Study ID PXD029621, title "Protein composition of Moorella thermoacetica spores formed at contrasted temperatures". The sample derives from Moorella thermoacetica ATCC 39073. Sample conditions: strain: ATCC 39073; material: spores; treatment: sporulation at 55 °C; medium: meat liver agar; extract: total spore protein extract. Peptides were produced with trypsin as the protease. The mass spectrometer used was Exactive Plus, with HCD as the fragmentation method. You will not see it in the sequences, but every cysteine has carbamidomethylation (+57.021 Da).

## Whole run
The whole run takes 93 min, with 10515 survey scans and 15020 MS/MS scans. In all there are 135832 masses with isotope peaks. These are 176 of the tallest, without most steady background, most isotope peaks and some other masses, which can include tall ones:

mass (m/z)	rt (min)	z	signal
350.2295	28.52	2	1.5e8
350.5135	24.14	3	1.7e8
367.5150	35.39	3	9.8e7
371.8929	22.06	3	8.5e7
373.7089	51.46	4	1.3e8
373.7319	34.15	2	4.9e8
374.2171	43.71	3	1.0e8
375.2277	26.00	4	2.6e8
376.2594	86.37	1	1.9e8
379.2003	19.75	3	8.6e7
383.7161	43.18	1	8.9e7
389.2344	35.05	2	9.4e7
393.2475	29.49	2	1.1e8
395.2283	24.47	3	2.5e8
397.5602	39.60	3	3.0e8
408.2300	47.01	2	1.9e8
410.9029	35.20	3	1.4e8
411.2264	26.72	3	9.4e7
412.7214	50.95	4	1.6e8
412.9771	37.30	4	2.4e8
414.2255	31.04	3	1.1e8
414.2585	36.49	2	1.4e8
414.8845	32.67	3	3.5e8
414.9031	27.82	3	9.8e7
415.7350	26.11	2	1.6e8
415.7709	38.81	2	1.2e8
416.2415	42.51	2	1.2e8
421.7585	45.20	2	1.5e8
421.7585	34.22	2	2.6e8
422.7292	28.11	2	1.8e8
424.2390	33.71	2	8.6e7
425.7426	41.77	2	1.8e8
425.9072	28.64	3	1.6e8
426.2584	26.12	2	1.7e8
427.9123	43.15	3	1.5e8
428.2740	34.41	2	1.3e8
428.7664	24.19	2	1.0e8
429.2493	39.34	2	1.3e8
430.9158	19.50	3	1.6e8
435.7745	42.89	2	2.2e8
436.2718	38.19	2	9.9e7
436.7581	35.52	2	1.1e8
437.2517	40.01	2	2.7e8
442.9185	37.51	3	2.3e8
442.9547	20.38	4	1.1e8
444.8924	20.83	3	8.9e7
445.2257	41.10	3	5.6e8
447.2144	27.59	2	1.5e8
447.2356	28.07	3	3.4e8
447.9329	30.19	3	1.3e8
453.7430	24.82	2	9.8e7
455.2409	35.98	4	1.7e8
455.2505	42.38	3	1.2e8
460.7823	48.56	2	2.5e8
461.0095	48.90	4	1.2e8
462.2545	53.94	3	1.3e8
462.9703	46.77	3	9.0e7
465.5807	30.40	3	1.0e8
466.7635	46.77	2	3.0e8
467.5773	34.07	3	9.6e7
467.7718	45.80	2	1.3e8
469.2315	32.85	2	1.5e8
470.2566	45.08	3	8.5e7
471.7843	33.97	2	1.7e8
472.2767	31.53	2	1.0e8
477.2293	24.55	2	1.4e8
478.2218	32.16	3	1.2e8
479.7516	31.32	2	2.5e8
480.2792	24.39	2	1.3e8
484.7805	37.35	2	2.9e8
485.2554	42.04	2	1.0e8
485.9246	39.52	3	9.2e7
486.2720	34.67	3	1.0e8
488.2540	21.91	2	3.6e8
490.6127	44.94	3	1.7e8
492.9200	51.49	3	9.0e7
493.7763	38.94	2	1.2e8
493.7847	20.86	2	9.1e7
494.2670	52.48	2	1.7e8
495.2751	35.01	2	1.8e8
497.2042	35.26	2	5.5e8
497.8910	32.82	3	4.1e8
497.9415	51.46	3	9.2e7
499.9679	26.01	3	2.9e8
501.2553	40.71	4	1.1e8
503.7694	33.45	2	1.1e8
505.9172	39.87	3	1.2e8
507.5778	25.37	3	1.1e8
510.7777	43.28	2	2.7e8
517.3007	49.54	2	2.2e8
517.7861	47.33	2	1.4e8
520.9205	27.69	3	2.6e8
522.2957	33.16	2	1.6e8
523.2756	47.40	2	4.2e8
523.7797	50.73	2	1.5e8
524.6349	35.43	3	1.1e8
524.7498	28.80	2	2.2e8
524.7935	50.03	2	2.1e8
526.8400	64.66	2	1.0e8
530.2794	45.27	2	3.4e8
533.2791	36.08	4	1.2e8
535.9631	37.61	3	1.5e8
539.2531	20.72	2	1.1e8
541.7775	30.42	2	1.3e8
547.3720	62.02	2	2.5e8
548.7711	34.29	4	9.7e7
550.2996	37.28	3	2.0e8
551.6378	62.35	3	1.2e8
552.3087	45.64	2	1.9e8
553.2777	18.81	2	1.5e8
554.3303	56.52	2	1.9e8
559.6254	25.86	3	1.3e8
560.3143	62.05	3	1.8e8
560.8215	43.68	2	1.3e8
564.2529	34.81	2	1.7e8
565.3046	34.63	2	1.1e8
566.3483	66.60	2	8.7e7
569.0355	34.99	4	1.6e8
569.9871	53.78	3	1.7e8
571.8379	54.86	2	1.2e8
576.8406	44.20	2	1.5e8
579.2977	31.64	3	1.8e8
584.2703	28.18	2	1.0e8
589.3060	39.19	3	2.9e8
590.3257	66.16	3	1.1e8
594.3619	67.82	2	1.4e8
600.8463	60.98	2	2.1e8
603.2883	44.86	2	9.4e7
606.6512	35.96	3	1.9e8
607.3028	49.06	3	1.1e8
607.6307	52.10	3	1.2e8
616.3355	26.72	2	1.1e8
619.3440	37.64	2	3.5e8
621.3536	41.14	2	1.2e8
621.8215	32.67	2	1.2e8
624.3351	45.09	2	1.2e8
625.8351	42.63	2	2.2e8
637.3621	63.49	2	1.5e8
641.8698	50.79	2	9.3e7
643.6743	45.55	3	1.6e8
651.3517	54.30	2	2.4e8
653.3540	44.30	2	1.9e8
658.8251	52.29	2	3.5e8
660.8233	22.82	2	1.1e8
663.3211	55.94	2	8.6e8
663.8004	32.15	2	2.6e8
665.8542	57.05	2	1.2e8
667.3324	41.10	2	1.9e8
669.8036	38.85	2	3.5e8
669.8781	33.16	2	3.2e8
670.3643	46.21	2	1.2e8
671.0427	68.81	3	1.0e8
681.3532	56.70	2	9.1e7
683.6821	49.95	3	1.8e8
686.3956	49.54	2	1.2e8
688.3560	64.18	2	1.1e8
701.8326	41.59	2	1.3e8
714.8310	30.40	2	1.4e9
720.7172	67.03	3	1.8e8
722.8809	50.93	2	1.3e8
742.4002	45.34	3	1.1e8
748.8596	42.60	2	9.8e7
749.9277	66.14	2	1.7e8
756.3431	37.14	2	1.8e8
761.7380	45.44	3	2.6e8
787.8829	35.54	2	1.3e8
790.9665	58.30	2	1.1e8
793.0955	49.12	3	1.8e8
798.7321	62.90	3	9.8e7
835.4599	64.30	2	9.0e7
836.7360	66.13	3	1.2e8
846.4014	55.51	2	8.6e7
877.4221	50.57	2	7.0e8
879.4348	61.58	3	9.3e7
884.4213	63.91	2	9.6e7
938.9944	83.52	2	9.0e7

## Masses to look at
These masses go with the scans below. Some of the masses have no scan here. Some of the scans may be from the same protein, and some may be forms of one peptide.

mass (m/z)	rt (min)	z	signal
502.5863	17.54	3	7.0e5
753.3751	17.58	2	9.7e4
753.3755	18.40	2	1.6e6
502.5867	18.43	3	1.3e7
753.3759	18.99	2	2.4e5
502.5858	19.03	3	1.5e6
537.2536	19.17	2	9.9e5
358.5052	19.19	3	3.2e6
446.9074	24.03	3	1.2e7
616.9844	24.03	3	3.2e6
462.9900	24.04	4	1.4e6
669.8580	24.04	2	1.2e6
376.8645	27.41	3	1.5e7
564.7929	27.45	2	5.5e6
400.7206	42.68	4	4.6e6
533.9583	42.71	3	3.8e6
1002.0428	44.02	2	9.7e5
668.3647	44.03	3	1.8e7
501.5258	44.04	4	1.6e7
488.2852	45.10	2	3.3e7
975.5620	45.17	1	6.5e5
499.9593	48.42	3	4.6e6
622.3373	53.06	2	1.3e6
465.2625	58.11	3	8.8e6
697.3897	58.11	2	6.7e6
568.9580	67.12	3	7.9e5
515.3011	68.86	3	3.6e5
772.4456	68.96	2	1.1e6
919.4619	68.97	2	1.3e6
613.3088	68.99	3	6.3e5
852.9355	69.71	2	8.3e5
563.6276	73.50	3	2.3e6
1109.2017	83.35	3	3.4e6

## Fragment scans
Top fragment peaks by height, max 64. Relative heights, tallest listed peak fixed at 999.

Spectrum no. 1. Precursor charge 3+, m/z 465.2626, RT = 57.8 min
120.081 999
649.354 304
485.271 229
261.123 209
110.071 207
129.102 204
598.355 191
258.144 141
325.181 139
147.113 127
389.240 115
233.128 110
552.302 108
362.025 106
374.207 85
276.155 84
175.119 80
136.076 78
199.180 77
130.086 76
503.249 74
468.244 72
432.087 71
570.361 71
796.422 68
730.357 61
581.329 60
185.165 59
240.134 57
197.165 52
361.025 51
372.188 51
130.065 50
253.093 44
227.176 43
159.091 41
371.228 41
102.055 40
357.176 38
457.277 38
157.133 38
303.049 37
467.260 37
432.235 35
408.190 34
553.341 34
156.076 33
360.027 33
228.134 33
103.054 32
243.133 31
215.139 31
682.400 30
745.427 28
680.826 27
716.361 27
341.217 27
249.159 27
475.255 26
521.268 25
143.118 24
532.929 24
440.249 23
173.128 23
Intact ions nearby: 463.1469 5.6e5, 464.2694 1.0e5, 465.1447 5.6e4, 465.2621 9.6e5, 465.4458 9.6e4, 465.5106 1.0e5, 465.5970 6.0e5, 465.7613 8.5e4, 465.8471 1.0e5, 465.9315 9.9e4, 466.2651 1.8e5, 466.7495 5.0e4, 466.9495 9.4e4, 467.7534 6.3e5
What it could be:
  KENLLFPYLEK (prob. 99%)
Assigned peaks:
120.081,imm(F)
649.354,y5
485.271,b4
261.123,internal PY
129.102,y1-H2O
598.355,b5
258.144,b2
325.181,y5^2
147.113,y1
389.240,y3
233.128,internal PY-CO
552.302,y4
374.207,internal PYL
276.155,y2
136.076,imm(Y)
199.180,internal LL-CO
130.086,y1-NH3
503.249,internal PYLE
468.244,b4-NH3
570.361,a5
796.422,y6
581.329,b5-NH3
240.134,b2-H2O
372.188,b3
227.176,internal LL
371.228,y3-H2O
102.055,imm(E)
357.176,internal ENL
457.277,a4
467.260,b4-H2O
408.190,internal FPY
228.134,internal NL
243.133,internal LE
215.139,internal LE-CO
745.427,b6
341.217,internal NLL

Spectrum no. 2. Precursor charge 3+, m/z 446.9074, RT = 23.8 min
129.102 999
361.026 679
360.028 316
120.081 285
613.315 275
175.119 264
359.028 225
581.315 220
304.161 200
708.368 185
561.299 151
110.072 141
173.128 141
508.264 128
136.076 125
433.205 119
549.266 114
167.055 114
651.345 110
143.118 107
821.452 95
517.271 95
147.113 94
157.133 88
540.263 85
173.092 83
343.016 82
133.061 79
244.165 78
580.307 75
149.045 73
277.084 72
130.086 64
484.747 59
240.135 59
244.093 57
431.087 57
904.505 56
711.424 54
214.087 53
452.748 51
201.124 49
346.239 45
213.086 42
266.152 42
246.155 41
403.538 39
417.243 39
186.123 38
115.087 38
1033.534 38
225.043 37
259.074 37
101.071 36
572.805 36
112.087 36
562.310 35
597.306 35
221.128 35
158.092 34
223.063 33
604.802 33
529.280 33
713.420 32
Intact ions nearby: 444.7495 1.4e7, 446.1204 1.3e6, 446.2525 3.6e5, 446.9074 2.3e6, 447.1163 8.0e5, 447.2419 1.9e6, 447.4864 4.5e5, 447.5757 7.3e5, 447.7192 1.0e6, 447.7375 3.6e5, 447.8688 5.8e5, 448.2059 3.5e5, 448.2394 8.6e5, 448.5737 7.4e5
What it could be:
  IKEM[Oxidation]IFKEER (prob. 99%)
Assigned peaks:
120.081,imm(F)
613.315,y9^2
175.119,y1
581.315,y9-CH4SO^2
304.161,y2
708.368,y5
561.299,y4
433.205,y3
549.266,y8^2
821.452,y6
517.271,y8-CH4SO^2
540.263,y8-H2O^2
484.747,y7^2
452.748,y7-CH4SO^2
1033.534,y8-CH4SO
112.087,imm(R-NH3)
158.092,y1-NH3
604.802,y9-NH3^2

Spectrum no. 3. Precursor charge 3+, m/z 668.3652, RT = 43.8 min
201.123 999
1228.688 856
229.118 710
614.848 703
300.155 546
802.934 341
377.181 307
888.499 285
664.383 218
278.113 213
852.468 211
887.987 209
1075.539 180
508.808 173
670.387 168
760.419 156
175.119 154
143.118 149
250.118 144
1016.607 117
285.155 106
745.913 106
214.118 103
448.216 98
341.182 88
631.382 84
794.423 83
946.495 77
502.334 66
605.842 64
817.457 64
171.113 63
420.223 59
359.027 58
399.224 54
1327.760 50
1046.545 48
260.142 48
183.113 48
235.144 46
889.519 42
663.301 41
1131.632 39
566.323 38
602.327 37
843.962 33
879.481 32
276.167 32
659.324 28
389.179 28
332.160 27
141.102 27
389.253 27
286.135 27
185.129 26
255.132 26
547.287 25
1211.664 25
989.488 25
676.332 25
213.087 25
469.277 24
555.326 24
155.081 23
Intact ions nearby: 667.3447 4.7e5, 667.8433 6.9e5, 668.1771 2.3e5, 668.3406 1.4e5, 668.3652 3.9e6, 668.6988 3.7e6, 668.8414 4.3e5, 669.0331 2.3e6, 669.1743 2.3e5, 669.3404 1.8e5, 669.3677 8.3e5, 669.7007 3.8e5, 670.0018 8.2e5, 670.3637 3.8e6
What it could be:
  DLAVNYVPDKKEELITR (prob. 99%)
Assigned peaks:
201.123,a2
1228.688,y10
229.118,b2
614.848,y10^2
300.155,b3
802.934,y13^2
377.181,internal VNY
664.383,y11^2
278.113,internal NY
852.468,y14^2
887.987,y15^2
508.808,y8^2
760.419,y6
175.119,y1
143.118,internal AV-CO
250.118,internal NY-CO
1016.607,y8
285.155,internal AVN
745.913,y12^2
214.118,internal VN
448.216,internal AVNY
341.182,internal PDK
631.382,y5
794.423,y13-NH3^2
502.334,y4
605.842,y10-H2O^2
171.113,internal AV
399.224,b4
1327.760,y11
1131.632,y9
566.323,y9^2
843.962,y14-NH3^2
879.481,y15-NH3^2
276.167,y2
389.253,y3
185.129,internal LA
1211.664,y10-NH3
676.332,b6
213.087,internal PD
469.277,internal PDKK

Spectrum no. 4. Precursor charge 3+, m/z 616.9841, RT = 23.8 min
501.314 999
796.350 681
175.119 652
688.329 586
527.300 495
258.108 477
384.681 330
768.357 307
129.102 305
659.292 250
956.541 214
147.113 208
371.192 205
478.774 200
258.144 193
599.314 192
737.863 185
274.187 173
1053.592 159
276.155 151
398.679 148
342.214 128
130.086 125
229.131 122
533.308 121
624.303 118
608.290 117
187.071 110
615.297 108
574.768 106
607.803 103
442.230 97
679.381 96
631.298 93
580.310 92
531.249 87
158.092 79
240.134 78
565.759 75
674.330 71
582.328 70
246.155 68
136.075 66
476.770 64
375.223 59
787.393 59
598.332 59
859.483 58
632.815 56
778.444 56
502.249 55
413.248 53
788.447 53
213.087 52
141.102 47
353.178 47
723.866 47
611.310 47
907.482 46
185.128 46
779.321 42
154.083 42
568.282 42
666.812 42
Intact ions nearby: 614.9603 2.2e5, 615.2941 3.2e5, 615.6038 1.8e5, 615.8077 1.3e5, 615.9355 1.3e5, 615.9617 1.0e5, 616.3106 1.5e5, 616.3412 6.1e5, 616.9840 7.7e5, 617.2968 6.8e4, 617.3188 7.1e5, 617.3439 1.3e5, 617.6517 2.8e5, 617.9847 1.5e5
What it could be:
  RVENCHPPASVQVVEK (prob. 99%)
Assigned peaks:
796.350,b6
688.329,b12^2
527.300,y10^2
768.357,a6
129.102,y1-H2O
659.292,b5
956.541,y9
147.113,y1
478.774,y9^2
258.144,y2-H2O
737.863,b13^2
1053.592,y10
276.155,y2
398.679,b6^2
130.086,y1-NH3
624.303,b11^2
615.297,b11-H2O^2
574.768,b10^2
631.298,a5
580.310,internal PPASVQ
531.249,b9^2
565.759,b10-H2O^2
375.223,y3
787.393,b14^2
859.483,y8
788.447,y7
723.866,y13-H2O^2
611.310,prec-NH3^3
779.321,b6-NH3

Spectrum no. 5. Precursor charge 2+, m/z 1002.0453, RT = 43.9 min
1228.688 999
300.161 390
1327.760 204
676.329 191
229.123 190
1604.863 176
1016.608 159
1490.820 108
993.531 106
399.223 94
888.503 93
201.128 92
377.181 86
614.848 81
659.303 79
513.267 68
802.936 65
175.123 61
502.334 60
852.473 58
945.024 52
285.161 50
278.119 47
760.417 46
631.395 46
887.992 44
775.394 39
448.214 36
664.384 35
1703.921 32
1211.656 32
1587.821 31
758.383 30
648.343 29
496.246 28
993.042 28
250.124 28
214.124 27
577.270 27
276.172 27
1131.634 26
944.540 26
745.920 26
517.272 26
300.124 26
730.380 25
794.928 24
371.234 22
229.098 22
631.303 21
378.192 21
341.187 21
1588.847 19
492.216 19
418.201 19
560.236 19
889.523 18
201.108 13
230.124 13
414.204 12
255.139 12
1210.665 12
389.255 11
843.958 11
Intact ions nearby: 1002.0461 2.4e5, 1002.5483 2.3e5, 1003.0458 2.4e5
The same neutral mass as scan 3, in a different charge state and at about the same time. The peaks in common include that scan's y10, y10^2, y11, y11^2, y12^2, y13^2, y14^2 and y15^2.
What it could be:
  DLAVNYVPDKKEELITR (prob. 99%)
Assigned peaks:
1228.688,y10
1327.760,y11
676.329,b6
1604.863,y13
1016.608,y8
1490.820,y12
993.531,prec-NH3^2
399.223,b4
888.503,y7
377.181,internal VNY
614.848,y10^2
659.303,b6-NH3
513.267,b5
802.936,y13^2
502.334,y4
852.473,y14^2
760.417,y6
887.992,y15^2
775.394,b7
664.384,y11^2
1703.921,y14
1211.656,y10-NH3
1587.821,y13-NH3
758.383,b7-NH3
496.246,b5-NH3
993.042,prec-H2O^2
1131.634,y9
944.540,y16^2
745.920,y12^2
371.234,y3-H2O
1210.665,y10-H2O
389.255,y3
843.958,y14-NH3^2

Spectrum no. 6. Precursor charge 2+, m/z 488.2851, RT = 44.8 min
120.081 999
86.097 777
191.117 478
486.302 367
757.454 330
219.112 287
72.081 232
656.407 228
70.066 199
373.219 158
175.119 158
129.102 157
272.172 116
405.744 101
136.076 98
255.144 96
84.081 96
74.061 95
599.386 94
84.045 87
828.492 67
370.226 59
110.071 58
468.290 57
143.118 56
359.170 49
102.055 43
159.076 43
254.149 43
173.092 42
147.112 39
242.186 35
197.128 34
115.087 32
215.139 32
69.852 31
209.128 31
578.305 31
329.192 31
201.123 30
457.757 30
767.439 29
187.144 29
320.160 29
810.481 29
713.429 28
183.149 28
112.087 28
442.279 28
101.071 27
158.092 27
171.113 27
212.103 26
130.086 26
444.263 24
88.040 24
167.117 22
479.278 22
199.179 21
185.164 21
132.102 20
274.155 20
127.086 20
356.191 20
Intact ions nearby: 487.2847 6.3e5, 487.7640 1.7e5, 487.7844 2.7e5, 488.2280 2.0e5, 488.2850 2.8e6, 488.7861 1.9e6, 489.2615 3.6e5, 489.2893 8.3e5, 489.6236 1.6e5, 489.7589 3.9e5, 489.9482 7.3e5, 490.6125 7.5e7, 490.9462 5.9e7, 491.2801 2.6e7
What it could be:
  FATGILTPR (prob. 99%)
Assigned peaks:
120.081,imm(F)
86.097,imm(L/I)
191.117,a2
486.302,y4
757.454,y7
219.112,b2
656.407,y6
70.066,imm(P)
373.219,y3
175.119,y1
272.172,y2
405.744,y8-H2O^2
255.144,y2-NH3
74.061,imm(T)
599.386,y5
828.492,y8
370.226,y7-H2O^2
468.290,y4-H2O
143.118,internal GI-CO
359.170,b4-H2O
159.076,internal TG
173.092,internal AT
197.128,internal LT-H2O
215.139,internal LT
187.144,internal LT-CO
320.160,b3
810.481,y8-H2O
112.087,imm(R-NH3)
158.092,y1-NH3
171.113,internal GI
479.278,prec-H2O^2
356.191,y3-NH3

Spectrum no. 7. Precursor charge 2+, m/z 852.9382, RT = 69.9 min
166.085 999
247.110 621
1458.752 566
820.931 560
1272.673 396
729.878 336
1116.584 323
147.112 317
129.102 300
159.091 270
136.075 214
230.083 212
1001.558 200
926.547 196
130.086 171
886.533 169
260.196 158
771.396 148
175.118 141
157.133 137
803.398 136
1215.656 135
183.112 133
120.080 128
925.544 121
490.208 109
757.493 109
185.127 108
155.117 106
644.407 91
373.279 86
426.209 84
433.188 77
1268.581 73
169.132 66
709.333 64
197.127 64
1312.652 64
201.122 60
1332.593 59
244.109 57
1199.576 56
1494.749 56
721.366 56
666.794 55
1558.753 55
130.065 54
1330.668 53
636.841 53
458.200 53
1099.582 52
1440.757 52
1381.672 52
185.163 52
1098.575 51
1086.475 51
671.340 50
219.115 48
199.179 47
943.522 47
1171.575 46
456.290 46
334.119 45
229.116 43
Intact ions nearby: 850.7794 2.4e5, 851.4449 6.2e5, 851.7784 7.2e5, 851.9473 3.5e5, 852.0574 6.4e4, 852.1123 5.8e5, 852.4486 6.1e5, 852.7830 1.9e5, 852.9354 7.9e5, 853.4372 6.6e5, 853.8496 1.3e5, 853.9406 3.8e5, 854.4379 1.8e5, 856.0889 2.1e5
What it could be:
  VM[Oxidation]WGVDDEIRDLLK (prob. 99%)
Assigned peaks:
247.110,b2
1458.752,y12
820.931,prec-CH4SO^2
1272.673,y11
729.878,y12^2
1116.584,y9
147.112,y1
129.102,y1-H2O
159.091,imm(W)
1001.558,y8
130.086,y1-NH3
886.533,y7
260.196,y2
771.396,y13-CH4SO^2
803.398,y13^2
1215.656,y10
183.112,b2-CH4SO
490.208,b4
757.493,y6
644.407,y5
373.279,y3
426.209,b4-CH4SO
433.188,b3
1268.581,b11-CH4SO
201.122,internal DL-CO
1332.593,b11
244.109,internal WG
1494.749,b13-CH4SO
721.366,y12-NH3^2
666.794,b11^2
1558.753,b13
636.841,y11^2
458.200,internal WGVD
1099.582,y9-H2O isotope
1381.672,b12-CH4SO
1098.575,y9-H2O
219.115,a2
334.119,internal M[Oxidation]W
229.116,internal DL

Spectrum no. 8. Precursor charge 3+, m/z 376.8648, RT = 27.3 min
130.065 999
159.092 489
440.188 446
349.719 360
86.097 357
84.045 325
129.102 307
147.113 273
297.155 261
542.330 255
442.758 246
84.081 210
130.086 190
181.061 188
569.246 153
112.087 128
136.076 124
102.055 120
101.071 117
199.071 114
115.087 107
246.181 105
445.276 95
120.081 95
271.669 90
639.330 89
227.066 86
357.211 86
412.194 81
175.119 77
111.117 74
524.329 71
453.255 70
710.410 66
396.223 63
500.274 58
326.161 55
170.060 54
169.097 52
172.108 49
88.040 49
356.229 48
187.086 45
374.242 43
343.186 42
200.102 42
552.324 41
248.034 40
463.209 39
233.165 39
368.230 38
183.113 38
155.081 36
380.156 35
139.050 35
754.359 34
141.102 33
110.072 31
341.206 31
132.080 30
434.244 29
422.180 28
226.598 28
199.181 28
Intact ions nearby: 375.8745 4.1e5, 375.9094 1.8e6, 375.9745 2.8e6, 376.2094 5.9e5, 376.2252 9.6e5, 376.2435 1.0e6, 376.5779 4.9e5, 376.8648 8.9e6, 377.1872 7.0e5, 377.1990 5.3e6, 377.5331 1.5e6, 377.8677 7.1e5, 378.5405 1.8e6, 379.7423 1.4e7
What it could be:
  EDWRPAQVK (prob. 99%)
Assigned peaks:
159.092,imm(W)
349.719,y6^2
84.045,imm(E-H2O)
129.102,y1-H2O
147.113,y1
297.155,internal PAQ
542.330,y5
442.758,y7^2
84.081,imm(K-NH3)
130.086,y1-NH3
569.246,b4-H2O
112.087,imm(R-NH3)
102.055,a1
101.071,imm(Q)
246.181,y2
445.276,y4
271.669,y5^2
227.066,b2-H2O
357.211,y3-NH3
453.255,internal RPAQ
396.223,internal PAQV
500.274,y8^2
88.040,imm(D)
356.229,y3-H2O
374.242,y3
341.206,y6-NH3^2
434.244,y7-NH3^2

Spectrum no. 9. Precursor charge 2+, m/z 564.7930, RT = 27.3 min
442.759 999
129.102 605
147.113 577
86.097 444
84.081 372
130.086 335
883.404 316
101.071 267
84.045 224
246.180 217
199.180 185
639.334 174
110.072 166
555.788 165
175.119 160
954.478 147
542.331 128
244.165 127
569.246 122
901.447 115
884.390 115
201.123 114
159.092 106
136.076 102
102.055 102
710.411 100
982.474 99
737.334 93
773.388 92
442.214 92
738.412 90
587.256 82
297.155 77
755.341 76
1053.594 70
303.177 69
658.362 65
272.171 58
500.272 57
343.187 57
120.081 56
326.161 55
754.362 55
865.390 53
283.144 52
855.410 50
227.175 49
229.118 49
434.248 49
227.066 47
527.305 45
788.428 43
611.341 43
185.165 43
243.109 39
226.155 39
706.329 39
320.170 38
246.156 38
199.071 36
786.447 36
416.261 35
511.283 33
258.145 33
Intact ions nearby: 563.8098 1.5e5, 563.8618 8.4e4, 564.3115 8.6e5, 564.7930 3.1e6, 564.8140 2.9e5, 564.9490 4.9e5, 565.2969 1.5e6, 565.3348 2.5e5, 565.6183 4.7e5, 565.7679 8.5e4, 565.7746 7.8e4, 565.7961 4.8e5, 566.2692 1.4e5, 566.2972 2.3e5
The same neutral mass as scan 8, in a different charge state and at about the same time. The peaks in common include scan 8's y1, y2, y5, y7^2 and y8^2.
What it could be:
  EDWRPAQVK (prob. 99%)
Assigned peaks:
442.759,y7^2
129.102,y1-H2O
147.113,y1
84.081,imm(K-NH3)
130.086,y1-NH3
883.404,b7
101.071,imm(Q)
84.045,imm(E-H2O)
246.180,y2
555.788,prec-H2O^2
954.478,a8
542.331,y5
569.246,b4-H2O
159.092,imm(W)
102.055,a1
982.474,b8
737.334,b6-H2O
587.256,b4
297.155,internal PAQ
755.341,b6
500.272,y8^2
343.187,internal WR
865.390,b7-H2O
855.410,a7
434.248,y7-NH3^2
227.066,b2-H2O

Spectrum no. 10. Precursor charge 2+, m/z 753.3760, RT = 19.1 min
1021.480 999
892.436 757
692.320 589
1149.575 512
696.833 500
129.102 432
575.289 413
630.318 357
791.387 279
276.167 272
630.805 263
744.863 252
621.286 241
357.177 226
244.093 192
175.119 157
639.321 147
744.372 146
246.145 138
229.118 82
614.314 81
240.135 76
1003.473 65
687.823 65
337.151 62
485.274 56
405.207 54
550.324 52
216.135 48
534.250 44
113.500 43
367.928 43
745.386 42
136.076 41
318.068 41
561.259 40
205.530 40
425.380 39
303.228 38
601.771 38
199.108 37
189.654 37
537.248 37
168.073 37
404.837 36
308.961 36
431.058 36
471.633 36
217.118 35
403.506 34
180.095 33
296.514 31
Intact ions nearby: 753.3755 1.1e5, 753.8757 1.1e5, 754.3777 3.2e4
What it could be:
  LDQKETVASEETR (prob. 99%)
Assigned peaks:
1021.480,y9
892.436,y8
692.320,y6
1149.575,y10
696.833,y12^2
575.289,y10^2
630.318,y11-H2O^2
791.387,y7
276.167,y2
630.805,y11-NH3^2
744.863,prec-NH3^2
621.286,y5
357.177,b3
244.093,internal DQ
175.119,y1
639.321,y11^2
744.372,prec-H2O^2
229.118,b2
614.314,b5
1003.473,y9-H2O
687.823,y12-H2O^2
485.274,b4
405.207,y3
534.250,y4

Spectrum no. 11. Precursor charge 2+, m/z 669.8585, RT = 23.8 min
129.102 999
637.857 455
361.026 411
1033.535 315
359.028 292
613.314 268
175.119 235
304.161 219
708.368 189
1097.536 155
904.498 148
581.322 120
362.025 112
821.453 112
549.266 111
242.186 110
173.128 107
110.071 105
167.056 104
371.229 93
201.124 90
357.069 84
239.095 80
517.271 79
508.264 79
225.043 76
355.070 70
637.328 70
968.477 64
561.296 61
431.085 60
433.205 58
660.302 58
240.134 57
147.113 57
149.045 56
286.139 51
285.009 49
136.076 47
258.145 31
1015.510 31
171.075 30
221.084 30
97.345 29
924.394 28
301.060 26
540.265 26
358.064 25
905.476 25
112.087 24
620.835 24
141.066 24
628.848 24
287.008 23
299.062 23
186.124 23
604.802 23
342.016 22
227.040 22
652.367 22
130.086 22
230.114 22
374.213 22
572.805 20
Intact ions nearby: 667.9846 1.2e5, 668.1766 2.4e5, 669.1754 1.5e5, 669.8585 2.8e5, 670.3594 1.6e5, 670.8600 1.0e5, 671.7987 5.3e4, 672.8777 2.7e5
The same neutral mass as scan 2, in a different charge state and at about the same time. Recurring here: scan 2's y1, y2, y3, y4, y5, y6, y8^2 and y9^2.
What it could be:
  IKEM[Oxidation]IFKEER (prob. 99%)
Assigned peaks:
637.857,prec-CH4SO^2
1033.535,y8-CH4SO
613.314,y9^2
175.119,y1
304.161,y2
708.368,y5
1097.536,y8
821.453,y6
549.266,y8^2
242.186,b2
371.229,b3
517.271,y8-CH4SO^2
968.477,y7
561.296,y4
433.205,y3
540.265,y8-H2O^2
112.087,imm(R-NH3)
604.802,y9-NH3^2

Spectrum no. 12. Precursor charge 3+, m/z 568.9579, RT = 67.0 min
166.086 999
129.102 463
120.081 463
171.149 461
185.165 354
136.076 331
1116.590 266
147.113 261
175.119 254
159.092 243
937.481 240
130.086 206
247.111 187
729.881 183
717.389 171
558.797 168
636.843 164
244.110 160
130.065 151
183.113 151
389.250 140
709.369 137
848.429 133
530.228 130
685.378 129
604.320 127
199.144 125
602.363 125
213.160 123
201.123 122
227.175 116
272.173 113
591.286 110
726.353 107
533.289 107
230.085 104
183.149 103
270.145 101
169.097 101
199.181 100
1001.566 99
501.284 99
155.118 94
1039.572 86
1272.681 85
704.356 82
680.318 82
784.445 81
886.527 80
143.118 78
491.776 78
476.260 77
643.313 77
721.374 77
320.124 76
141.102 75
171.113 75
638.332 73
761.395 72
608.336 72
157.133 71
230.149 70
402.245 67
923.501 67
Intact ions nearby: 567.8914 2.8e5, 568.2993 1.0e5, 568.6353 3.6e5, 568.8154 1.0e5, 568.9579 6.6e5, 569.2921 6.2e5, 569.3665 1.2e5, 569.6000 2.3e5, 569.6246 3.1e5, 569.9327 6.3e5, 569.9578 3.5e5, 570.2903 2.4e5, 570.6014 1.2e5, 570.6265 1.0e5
Same neutral mass as scan 7, in a different charge state, but 3 min earlier. Recurring here: that scan's b2, y1, y7, y8, y9, y11, y11^2 and y12^2.
What it could be:
  VM[Oxidation]WGVDDEIRDLLK (prob. 99%)
Assigned peaks:
129.102,y1-H2O
1116.590,y9
147.113,y1
159.092,imm(W)
130.086,y1-NH3
247.111,b2
729.881,y12^2
558.797,y9^2
636.843,y11^2
183.113,b2-CH4SO
1001.566,y8
501.284,y8^2
1272.681,y11
886.527,y7
721.374,y12-NH3^2
608.336,y10^2

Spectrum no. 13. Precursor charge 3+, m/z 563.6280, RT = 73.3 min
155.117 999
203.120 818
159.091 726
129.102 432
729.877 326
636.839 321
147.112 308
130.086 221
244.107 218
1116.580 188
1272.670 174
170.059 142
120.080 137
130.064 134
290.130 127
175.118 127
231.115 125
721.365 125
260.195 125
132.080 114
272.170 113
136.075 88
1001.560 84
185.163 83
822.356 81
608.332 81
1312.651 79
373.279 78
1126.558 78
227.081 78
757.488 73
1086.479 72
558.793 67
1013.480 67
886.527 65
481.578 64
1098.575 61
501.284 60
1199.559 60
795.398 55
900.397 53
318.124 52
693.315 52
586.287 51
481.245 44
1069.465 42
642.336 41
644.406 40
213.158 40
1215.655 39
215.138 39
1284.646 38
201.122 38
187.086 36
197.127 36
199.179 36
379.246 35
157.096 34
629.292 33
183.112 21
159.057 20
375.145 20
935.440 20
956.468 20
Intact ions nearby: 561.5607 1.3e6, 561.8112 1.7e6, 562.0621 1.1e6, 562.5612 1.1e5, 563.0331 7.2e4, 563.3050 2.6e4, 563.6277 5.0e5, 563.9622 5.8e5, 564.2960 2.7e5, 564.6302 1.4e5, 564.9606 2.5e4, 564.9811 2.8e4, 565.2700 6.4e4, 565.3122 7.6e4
Relative to scan 12, this peptide measures about 15.99 Da lighter. Shared peaks include scan 12's y8, y8^2, y9, y9^2, y10^2, y11, y11^2 and y12^2. Shifted by that mass: scan 12's b2 to 231.115.
What it could be:
  VMWGVDDEIRDLLK (prob. 99%)
Assigned peaks:
203.120,a2
159.091,imm(W)
129.102,y1-H2O
729.877,y12^2
636.839,y11^2
147.112,y1
130.086,y1-NH3
244.107,internal WG
1116.580,y9
1272.670,y11
290.130,internal MW-CO
231.115,b2
721.365,y12-NH3^2
260.195,y2
1001.560,y8
608.332,y10^2
373.279,y3
757.488,y6
558.793,y9^2
886.527,y7
1098.575,y9-H2O
501.284,y8^2
795.398,y13^2
318.124,internal MW
644.406,y5
1215.655,y10
379.246,y6^2
157.096,internal GV
375.145,internal MWG

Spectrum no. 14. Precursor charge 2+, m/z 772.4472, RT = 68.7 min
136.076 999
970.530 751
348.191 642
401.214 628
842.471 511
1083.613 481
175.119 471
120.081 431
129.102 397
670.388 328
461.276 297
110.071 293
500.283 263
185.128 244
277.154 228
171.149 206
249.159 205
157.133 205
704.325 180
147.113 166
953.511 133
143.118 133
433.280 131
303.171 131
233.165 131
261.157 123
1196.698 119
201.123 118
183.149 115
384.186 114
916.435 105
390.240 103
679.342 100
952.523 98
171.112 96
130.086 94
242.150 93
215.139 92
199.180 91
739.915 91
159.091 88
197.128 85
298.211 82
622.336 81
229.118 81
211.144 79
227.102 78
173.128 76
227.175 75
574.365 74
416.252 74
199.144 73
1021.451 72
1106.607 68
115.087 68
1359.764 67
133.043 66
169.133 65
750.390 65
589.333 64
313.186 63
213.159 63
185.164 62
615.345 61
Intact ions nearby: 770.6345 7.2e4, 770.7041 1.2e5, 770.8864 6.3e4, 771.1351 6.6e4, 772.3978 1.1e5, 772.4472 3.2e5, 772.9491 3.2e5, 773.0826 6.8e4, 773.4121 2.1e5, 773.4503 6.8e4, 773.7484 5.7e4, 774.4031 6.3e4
What it could be:
  ALYLLQATGIVPER (prob. 99%)
Assigned peaks:
136.076,imm(Y)
970.530,y9
348.191,b3
401.214,y3
842.471,y8
1083.613,y10
175.119,y1
670.388,y6
461.276,b4
500.283,y4
185.128,b2
277.154,internal LY
249.159,internal LY-CO
157.133,a2
953.511,y9-NH3
143.118,internal GI-CO
433.280,a4
1196.698,y11
384.186,y3-NH3
390.240,internal LYL
952.523,y9-H2O
171.112,internal GI
242.150,internal LQ
199.180,internal LL-CO
197.128,internal VP
227.102,internal PE
227.175,internal LL
574.365,b5
1359.764,y12
169.133,internal VP-CO
313.186,internal LQA
213.159,internal IV
185.164,internal IV-CO

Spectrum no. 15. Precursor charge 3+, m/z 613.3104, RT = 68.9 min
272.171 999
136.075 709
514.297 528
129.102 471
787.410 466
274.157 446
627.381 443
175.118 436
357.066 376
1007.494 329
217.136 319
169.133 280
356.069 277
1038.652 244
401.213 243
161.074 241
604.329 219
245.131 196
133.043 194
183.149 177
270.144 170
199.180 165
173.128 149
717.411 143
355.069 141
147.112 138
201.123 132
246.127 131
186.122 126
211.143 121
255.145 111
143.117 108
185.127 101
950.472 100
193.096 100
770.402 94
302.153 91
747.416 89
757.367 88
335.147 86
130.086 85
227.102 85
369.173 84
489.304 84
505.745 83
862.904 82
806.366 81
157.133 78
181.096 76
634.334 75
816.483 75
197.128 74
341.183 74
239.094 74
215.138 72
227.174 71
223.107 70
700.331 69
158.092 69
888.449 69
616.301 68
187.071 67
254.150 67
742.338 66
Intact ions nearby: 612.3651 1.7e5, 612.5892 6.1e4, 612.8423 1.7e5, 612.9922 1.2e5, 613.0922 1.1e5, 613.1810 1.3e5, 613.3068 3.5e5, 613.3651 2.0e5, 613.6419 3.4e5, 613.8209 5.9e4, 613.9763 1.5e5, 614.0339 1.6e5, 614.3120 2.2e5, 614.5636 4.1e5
What it could be:
  IMLDSASIGYCLIEPR (prob. 99%)
Assigned peaks:
272.171,y2
136.075,imm(Y)
514.297,y4
787.410,y6
627.381,y5
175.118,y1
1007.494,y8
217.136,a2
401.213,y3
245.131,b2
133.043,imm(C(cam))
199.180,internal LI-CO
173.128,internal SI-CO
201.123,internal SI
255.145,y2-NH3
950.472,y7
227.102,internal EP
227.174,internal LI
700.331,b7-H2O
158.092,y1-NH3
888.449,b9

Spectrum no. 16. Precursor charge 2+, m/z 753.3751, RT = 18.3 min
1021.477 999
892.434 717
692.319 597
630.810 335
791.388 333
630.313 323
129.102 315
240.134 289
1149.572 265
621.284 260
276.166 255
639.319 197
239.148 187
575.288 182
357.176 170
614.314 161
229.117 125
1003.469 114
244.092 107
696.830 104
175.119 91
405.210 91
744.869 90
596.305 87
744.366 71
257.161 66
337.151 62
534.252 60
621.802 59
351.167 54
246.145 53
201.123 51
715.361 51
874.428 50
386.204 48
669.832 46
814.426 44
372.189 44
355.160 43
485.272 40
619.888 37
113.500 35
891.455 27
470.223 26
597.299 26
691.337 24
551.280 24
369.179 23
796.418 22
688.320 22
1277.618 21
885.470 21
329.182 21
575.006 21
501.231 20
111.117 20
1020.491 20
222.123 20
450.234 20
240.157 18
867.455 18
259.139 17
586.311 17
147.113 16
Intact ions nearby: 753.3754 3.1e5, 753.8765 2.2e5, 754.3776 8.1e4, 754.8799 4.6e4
Same precursor as scan 10. The peaks in common include scan 10's y6, y7, y8, y9, y10, y10^2, y11^2 and y12^2.
What it could be:
  LDQKETVASEETR (prob. 99%)
Assigned peaks:
1021.477,y9
892.434,y8
692.319,y6
630.810,y11-NH3^2
791.388,y7
630.313,y11-H2O^2
1149.572,y10
621.284,y5
276.166,y2
639.319,y11^2
575.288,y10^2
357.176,b3
614.314,b5
229.117,b2
1003.469,y9-H2O
244.092,internal DQ
696.830,y12^2
175.119,y1
405.210,y3
744.869,prec-NH3^2
596.305,b5-H2O
744.366,prec-H2O^2
257.161,internal QK
534.252,y4
201.123,a2
715.361,b6
874.428,y8-H2O
386.204,internal QKE
814.426,b7
372.189,internal DQK
485.272,b4
551.280,b10^2
796.418,b7-H2O
688.320,y12-NH3^2
1277.618,y11
885.470,b8
329.182,a3
501.231,internal DQKE
867.455,b8-H2O
259.139,y2-NH3

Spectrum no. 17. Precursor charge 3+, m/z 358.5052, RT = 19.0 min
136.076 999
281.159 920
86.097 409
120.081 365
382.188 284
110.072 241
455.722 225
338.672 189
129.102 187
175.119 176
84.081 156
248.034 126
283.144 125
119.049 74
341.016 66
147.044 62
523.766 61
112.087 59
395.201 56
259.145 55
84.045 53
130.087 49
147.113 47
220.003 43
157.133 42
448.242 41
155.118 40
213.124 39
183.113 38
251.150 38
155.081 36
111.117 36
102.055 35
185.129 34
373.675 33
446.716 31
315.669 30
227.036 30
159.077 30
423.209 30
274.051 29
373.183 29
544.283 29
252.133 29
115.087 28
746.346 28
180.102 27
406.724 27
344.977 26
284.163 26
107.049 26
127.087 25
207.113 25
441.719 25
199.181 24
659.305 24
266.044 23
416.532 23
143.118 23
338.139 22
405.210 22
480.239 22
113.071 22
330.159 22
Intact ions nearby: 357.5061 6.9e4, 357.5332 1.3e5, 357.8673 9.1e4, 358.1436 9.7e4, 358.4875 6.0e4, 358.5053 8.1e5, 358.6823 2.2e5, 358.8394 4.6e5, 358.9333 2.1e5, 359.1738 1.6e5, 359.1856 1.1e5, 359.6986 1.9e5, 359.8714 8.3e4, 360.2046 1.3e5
What it could be:
  YFSN[Deamidated]TRER (prob. 99%)
Assigned peaks:
136.076,imm(Y)
281.159,y4^2
120.081,imm(F)
382.188,y6^2
455.722,y7^2
338.672,y5^2
175.119,y1
283.144,a2
112.087,imm(R-NH3)
84.045,imm(E-H2O)
102.055,imm(E)
373.675,y6-NH3^2
446.716,y7-H2O^2
373.183,y6-H2O^2
544.283,y4-NH3
746.346,y6-NH3
659.305,y5-NH3
330.159,y5-NH3^2

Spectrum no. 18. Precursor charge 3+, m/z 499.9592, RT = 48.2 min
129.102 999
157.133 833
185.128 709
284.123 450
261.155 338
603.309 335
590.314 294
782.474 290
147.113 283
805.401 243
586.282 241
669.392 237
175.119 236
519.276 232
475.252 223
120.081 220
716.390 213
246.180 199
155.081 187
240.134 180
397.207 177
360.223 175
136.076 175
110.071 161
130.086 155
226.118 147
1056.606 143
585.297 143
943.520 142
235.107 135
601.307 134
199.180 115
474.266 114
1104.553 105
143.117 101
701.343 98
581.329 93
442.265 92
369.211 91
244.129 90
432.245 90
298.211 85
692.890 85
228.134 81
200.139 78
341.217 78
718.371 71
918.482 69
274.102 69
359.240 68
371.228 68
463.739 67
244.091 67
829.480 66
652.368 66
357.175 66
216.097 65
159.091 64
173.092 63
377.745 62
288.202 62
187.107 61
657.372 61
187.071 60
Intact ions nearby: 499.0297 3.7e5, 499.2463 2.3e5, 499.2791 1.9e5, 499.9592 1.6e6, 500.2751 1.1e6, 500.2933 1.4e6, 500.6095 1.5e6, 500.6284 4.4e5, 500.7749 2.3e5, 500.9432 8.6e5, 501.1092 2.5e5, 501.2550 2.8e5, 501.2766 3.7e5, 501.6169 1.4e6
What it could be:
  LAEKLNLLQDVNK (prob. 99%)
Assigned peaks:
129.102,y1-H2O
157.133,a2
185.128,b2
261.155,y2
603.309,y5
782.474,b7
147.113,y1
586.282,y5-NH3
669.392,b6
475.252,y4
716.390,y6
360.223,y3
130.086,y1-NH3
1056.606,y9
585.297,y5-H2O
943.520,y8
442.265,b4
244.129,y2-NH3
692.890,y12^2
228.134,internal LN
200.139,internal LN-CO
341.217,internal LNL
371.228,internal EKL
244.091,internal QD
829.480,y7
652.368,b6-NH3
357.175,internal LQD
216.097,internal QD-CO
657.372,y11^2
Further peaks fit a co-eluting peptide: ALLPGEISQASGEVK [z=3] - y2 246.180, b3 298.211, y4 432.245, y5 519.276, b6 581.329, y6 590.314, y7 718.371, y8 805.401, y9 918.482, y11 1104.553

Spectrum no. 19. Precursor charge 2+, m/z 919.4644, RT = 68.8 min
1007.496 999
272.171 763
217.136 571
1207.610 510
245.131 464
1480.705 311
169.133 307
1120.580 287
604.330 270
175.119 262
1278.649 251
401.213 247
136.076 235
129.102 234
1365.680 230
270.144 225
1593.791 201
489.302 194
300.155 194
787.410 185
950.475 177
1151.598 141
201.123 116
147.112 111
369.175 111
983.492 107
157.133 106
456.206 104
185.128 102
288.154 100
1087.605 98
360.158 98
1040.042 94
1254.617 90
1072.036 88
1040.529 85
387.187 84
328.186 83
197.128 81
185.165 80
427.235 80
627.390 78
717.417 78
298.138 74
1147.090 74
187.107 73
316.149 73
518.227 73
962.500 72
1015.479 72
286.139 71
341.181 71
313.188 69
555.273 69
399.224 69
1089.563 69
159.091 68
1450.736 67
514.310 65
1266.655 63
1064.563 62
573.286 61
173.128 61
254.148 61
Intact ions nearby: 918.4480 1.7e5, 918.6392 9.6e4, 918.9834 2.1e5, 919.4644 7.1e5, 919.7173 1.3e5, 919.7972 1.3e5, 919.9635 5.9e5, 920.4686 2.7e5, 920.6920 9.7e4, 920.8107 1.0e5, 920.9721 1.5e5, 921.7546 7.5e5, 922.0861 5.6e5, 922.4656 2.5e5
The same neutral mass as scan 15, at another charge and at about the same time. The peaks in common include scan 15's b2, y1, y2, y3, y6, y7 and y8.
What it could be:
  IMLDSASIGYCLIEPR (prob. 99%)
Assigned peaks:
1007.496,y8
272.171,y2
217.136,a2
1207.610,y10
245.131,b2
1480.705,y13
1120.580,y9
175.119,y1
1278.649,y11
401.213,y3
136.076,imm(Y)
1365.680,y12
1593.791,y14
787.410,y6
950.475,y7
201.123,internal SI
360.158,internal MLD
387.187,internal LDSA
298.138,internal LDS-H2O
316.149,internal LDS
173.128,internal SI-CO

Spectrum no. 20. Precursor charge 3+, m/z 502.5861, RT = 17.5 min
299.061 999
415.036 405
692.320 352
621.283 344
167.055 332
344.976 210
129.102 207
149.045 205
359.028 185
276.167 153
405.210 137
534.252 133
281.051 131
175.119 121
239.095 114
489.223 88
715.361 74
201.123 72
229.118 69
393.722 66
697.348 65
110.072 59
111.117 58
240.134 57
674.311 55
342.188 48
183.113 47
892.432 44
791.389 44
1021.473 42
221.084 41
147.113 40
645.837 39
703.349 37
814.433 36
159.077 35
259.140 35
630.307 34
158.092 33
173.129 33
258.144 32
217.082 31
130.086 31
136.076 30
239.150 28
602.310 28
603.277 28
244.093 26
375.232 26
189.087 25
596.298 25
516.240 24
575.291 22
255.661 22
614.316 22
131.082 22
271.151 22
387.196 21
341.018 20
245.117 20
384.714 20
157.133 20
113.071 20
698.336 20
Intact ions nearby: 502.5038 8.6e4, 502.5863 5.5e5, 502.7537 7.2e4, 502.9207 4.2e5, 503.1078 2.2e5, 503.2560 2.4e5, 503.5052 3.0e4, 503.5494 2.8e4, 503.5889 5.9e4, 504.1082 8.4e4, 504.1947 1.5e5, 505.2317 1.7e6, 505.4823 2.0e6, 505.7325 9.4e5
The same neutral mass as scan 16, in a different charge state. Shared peaks include that scan's y3, y4, y5, y6, y7, y8, y9 and y10^2.
What it could be:
  LDQKETVASEETR (prob. 99%)
Assigned peaks:
692.320,y6
621.283,y5
276.167,y2
405.210,y3
534.252,y4
175.119,y1
715.361,b6
201.123,a2
229.118,b2
697.348,b6-H2O
240.134,internal VAS-H2O
674.311,y6-H2O
892.432,y8
791.389,y7
1021.473,y9
814.433,b7
259.140,y2-NH3
158.092,y1-NH3
258.144,internal VAS
603.277,y5-H2O
596.298,b5-H2O
516.240,y4-H2O
575.291,y10^2
614.316,b5
387.196,y3-H2O
698.336,b6-NH3

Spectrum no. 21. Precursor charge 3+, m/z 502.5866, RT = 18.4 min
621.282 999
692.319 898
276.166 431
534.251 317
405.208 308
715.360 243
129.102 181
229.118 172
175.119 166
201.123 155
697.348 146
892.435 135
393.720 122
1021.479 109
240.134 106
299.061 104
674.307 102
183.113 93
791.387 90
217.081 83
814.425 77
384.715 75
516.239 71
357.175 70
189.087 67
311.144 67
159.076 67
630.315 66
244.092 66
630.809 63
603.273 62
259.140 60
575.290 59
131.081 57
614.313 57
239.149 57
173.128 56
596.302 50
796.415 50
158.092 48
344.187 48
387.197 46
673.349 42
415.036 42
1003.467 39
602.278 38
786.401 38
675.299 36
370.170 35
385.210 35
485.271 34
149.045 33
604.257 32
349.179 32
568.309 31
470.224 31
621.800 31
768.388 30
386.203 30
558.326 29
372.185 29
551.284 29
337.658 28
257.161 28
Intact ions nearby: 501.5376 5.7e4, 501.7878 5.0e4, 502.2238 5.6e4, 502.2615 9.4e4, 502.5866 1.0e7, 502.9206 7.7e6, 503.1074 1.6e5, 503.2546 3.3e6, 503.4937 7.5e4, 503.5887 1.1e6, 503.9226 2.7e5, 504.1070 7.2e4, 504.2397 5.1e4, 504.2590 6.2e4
Same neutral mass as scan 10, in a different charge state. Recurring here: scan 10's y3, y4, y5, y6, y7, y8, y9 and y10^2.
What it could be:
  LDQKETVASEETR (prob. 99%)
Assigned peaks:
621.282,y5
692.319,y6
276.166,y2
534.251,y4
405.208,y3
715.360,b6
229.118,b2
175.119,y1
201.123,a2
697.348,b6-H2O
892.435,y8
1021.479,y9
674.307,y6-H2O
791.387,y7
217.081,internal SE
814.425,b7
516.239,y4-H2O
357.175,b3
189.087,internal SE-CO
311.144,y5^2
159.076,internal AS
630.315,y11-H2O^2
244.092,internal DQ
630.809,y11-NH3^2
603.273,y5-H2O
259.140,y2-NH3
575.290,y10^2
131.081,internal AS-CO
614.313,b5
596.302,b5-H2O
796.415,b7-H2O
158.092,y1-NH3
387.197,y3-H2O
1003.467,y9-H2O
675.299,y6-NH3
485.271,b4
604.257,y5-NH3
349.179,b6-H2O^2
386.203,internal QKE
372.185,internal DQK
337.658,y6-H2O^2
257.161,internal QK

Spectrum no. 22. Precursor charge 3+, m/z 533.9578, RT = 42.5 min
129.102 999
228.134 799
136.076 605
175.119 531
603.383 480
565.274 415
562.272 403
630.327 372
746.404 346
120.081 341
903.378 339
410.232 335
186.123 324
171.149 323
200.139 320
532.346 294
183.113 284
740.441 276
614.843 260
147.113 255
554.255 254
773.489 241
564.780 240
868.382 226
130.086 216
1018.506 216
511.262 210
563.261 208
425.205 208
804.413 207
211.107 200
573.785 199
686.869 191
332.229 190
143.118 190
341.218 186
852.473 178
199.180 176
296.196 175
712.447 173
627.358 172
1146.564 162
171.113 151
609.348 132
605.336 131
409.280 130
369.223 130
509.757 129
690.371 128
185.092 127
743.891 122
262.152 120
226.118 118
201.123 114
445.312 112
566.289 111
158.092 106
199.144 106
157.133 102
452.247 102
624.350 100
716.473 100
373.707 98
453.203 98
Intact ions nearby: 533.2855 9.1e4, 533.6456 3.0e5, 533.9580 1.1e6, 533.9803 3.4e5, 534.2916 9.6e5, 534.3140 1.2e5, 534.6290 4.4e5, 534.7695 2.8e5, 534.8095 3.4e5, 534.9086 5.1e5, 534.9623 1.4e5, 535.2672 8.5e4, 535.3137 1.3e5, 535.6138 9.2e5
What it could be:
  LNLLQDVNKHYSR (prob. 99%)
Assigned peaks:
228.134,b2
136.076,imm(Y)
175.119,y1
565.274,y9-NH3^2
562.272,y4
630.327,y10^2
200.139,a2
564.780,y9-H2O^2
1018.506,y8
804.413,y6
211.107,b2-NH3
573.785,y9^2
686.869,y11^2
341.218,b3
1146.564,y9
509.757,y8^2
690.371,y5
743.891,y12^2
262.152,y2
158.092,y1-NH3
452.247,y7^2

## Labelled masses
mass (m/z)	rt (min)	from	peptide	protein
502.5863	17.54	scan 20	LDQKETVASEETR	Hemerythrin HHE cation binding domain protein (Q2RH59)
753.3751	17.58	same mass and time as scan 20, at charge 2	LDQKETVASEETR	Hemerythrin HHE cation binding domain protein (Q2RH59)
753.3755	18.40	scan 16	LDQKETVASEETR	Hemerythrin HHE cation binding domain protein (Q2RH59)
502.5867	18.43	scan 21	LDQKETVASEETR	Hemerythrin HHE cation binding domain protein (Q2RH59)
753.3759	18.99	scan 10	LDQKETVASEETR	Hemerythrin HHE cation binding domain protein (Q2RH59)
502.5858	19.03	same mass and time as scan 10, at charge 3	LDQKETVASEETR	Hemerythrin HHE cation binding domain protein (Q2RH59)
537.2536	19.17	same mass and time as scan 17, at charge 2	YFSN[Deamidated]TRER	Hemerythrin HHE cation binding domain protein (Q2RH59)
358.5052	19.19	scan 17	YFSN[Deamidated]TRER	Hemerythrin HHE cation binding domain protein (Q2RH59)
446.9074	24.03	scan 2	IKEM[Oxidation]IFKEER	Hemerythrin HHE cation binding domain protein (Q2RH59)
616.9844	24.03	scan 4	RVENCHPPASVQVVEK	Hemerythrin HHE cation binding domain protein (Q2RH59)
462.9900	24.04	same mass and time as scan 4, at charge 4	RVENCHPPASVQVVEK	Hemerythrin HHE cation binding domain protein (Q2RH59)
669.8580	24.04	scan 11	IKEM[Oxidation]IFKEER	Hemerythrin HHE cation binding domain protein (Q2RH59)
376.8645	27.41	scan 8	EDWRPAQVK	Hemerythrin HHE cation binding domain protein (Q2RH59)
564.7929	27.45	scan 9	EDWRPAQVK	Hemerythrin HHE cation binding domain protein (Q2RH59)
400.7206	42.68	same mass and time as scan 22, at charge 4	LNLLQDVNKHYSR	Hemerythrin HHE cation binding domain protein (Q2RH59)
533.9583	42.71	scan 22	LNLLQDVNKHYSR	Hemerythrin HHE cation binding domain protein (Q2RH59)
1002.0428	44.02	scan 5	DLAVNYVPDKKEELITR	Hemerythrin HHE cation binding domain protein (Q2RH59)
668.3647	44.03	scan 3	DLAVNYVPDKKEELITR	Hemerythrin HHE cation binding domain protein (Q2RH59)
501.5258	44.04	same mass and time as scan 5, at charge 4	DLAVNYVPDKKEELITR	Hemerythrin HHE cation binding domain protein (Q2RH59)
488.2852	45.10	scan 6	FATGILTPR	Hemerythrin HHE cation binding domain protein (Q2RH59)
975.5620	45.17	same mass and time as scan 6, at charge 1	FATGILTPR	Hemerythrin HHE cation binding domain protein (Q2RH59)
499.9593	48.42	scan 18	LAEKLNLLQDVNK	Hemerythrin HHE cation binding domain protein (Q2RH59)
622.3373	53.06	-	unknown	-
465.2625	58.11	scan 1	KENLLFPYLEK	Hemerythrin HHE cation binding domain protein (Q2RH59)
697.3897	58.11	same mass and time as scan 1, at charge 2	KENLLFPYLEK	Hemerythrin HHE cation binding domain protein (Q2RH59)
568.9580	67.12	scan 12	VM[Oxidation]WGVDDEIRDLLK	Hemerythrin HHE cation binding domain protein (Q2RH59)
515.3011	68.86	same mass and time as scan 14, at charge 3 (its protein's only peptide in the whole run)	ALYLLQATGIVPER	Putative Se/S carrier protein-like domain-containing protein (Q2RIM4) (rests on one peptide)
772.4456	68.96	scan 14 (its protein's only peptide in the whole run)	ALYLLQATGIVPER	Putative Se/S carrier protein-like domain-containing protein (Q2RIM4) (rests on one peptide)
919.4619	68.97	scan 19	IMLDSASIGYCLIEPR	Hemerythrin HHE cation binding domain protein (Q2RH59)
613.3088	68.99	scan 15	IMLDSASIGYCLIEPR	Hemerythrin HHE cation binding domain protein (Q2RH59)
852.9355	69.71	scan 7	VM[Oxidation]WGVDDEIRDLLK	Hemerythrin HHE cation binding domain protein (Q2RH59)
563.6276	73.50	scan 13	VMWGVDDEIRDLLK	Hemerythrin HHE cation binding domain protein (Q2RH59)
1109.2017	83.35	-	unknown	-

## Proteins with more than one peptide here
- Scans 1, 2, 3, 4, 5, 6, 7, 8, 9, 10, 11, 12, 13, 15, 16, 17, 18, 19, 20, 21 and 22: 12 peptides of Hemerythrin HHE cation binding domain protein (Moth_1931, Q2RH59). These scans cover residues 133-160, 169-182, 186-202, 210-219, 237-274, 279-287, 311-318 and 330-345 of its 407 residues.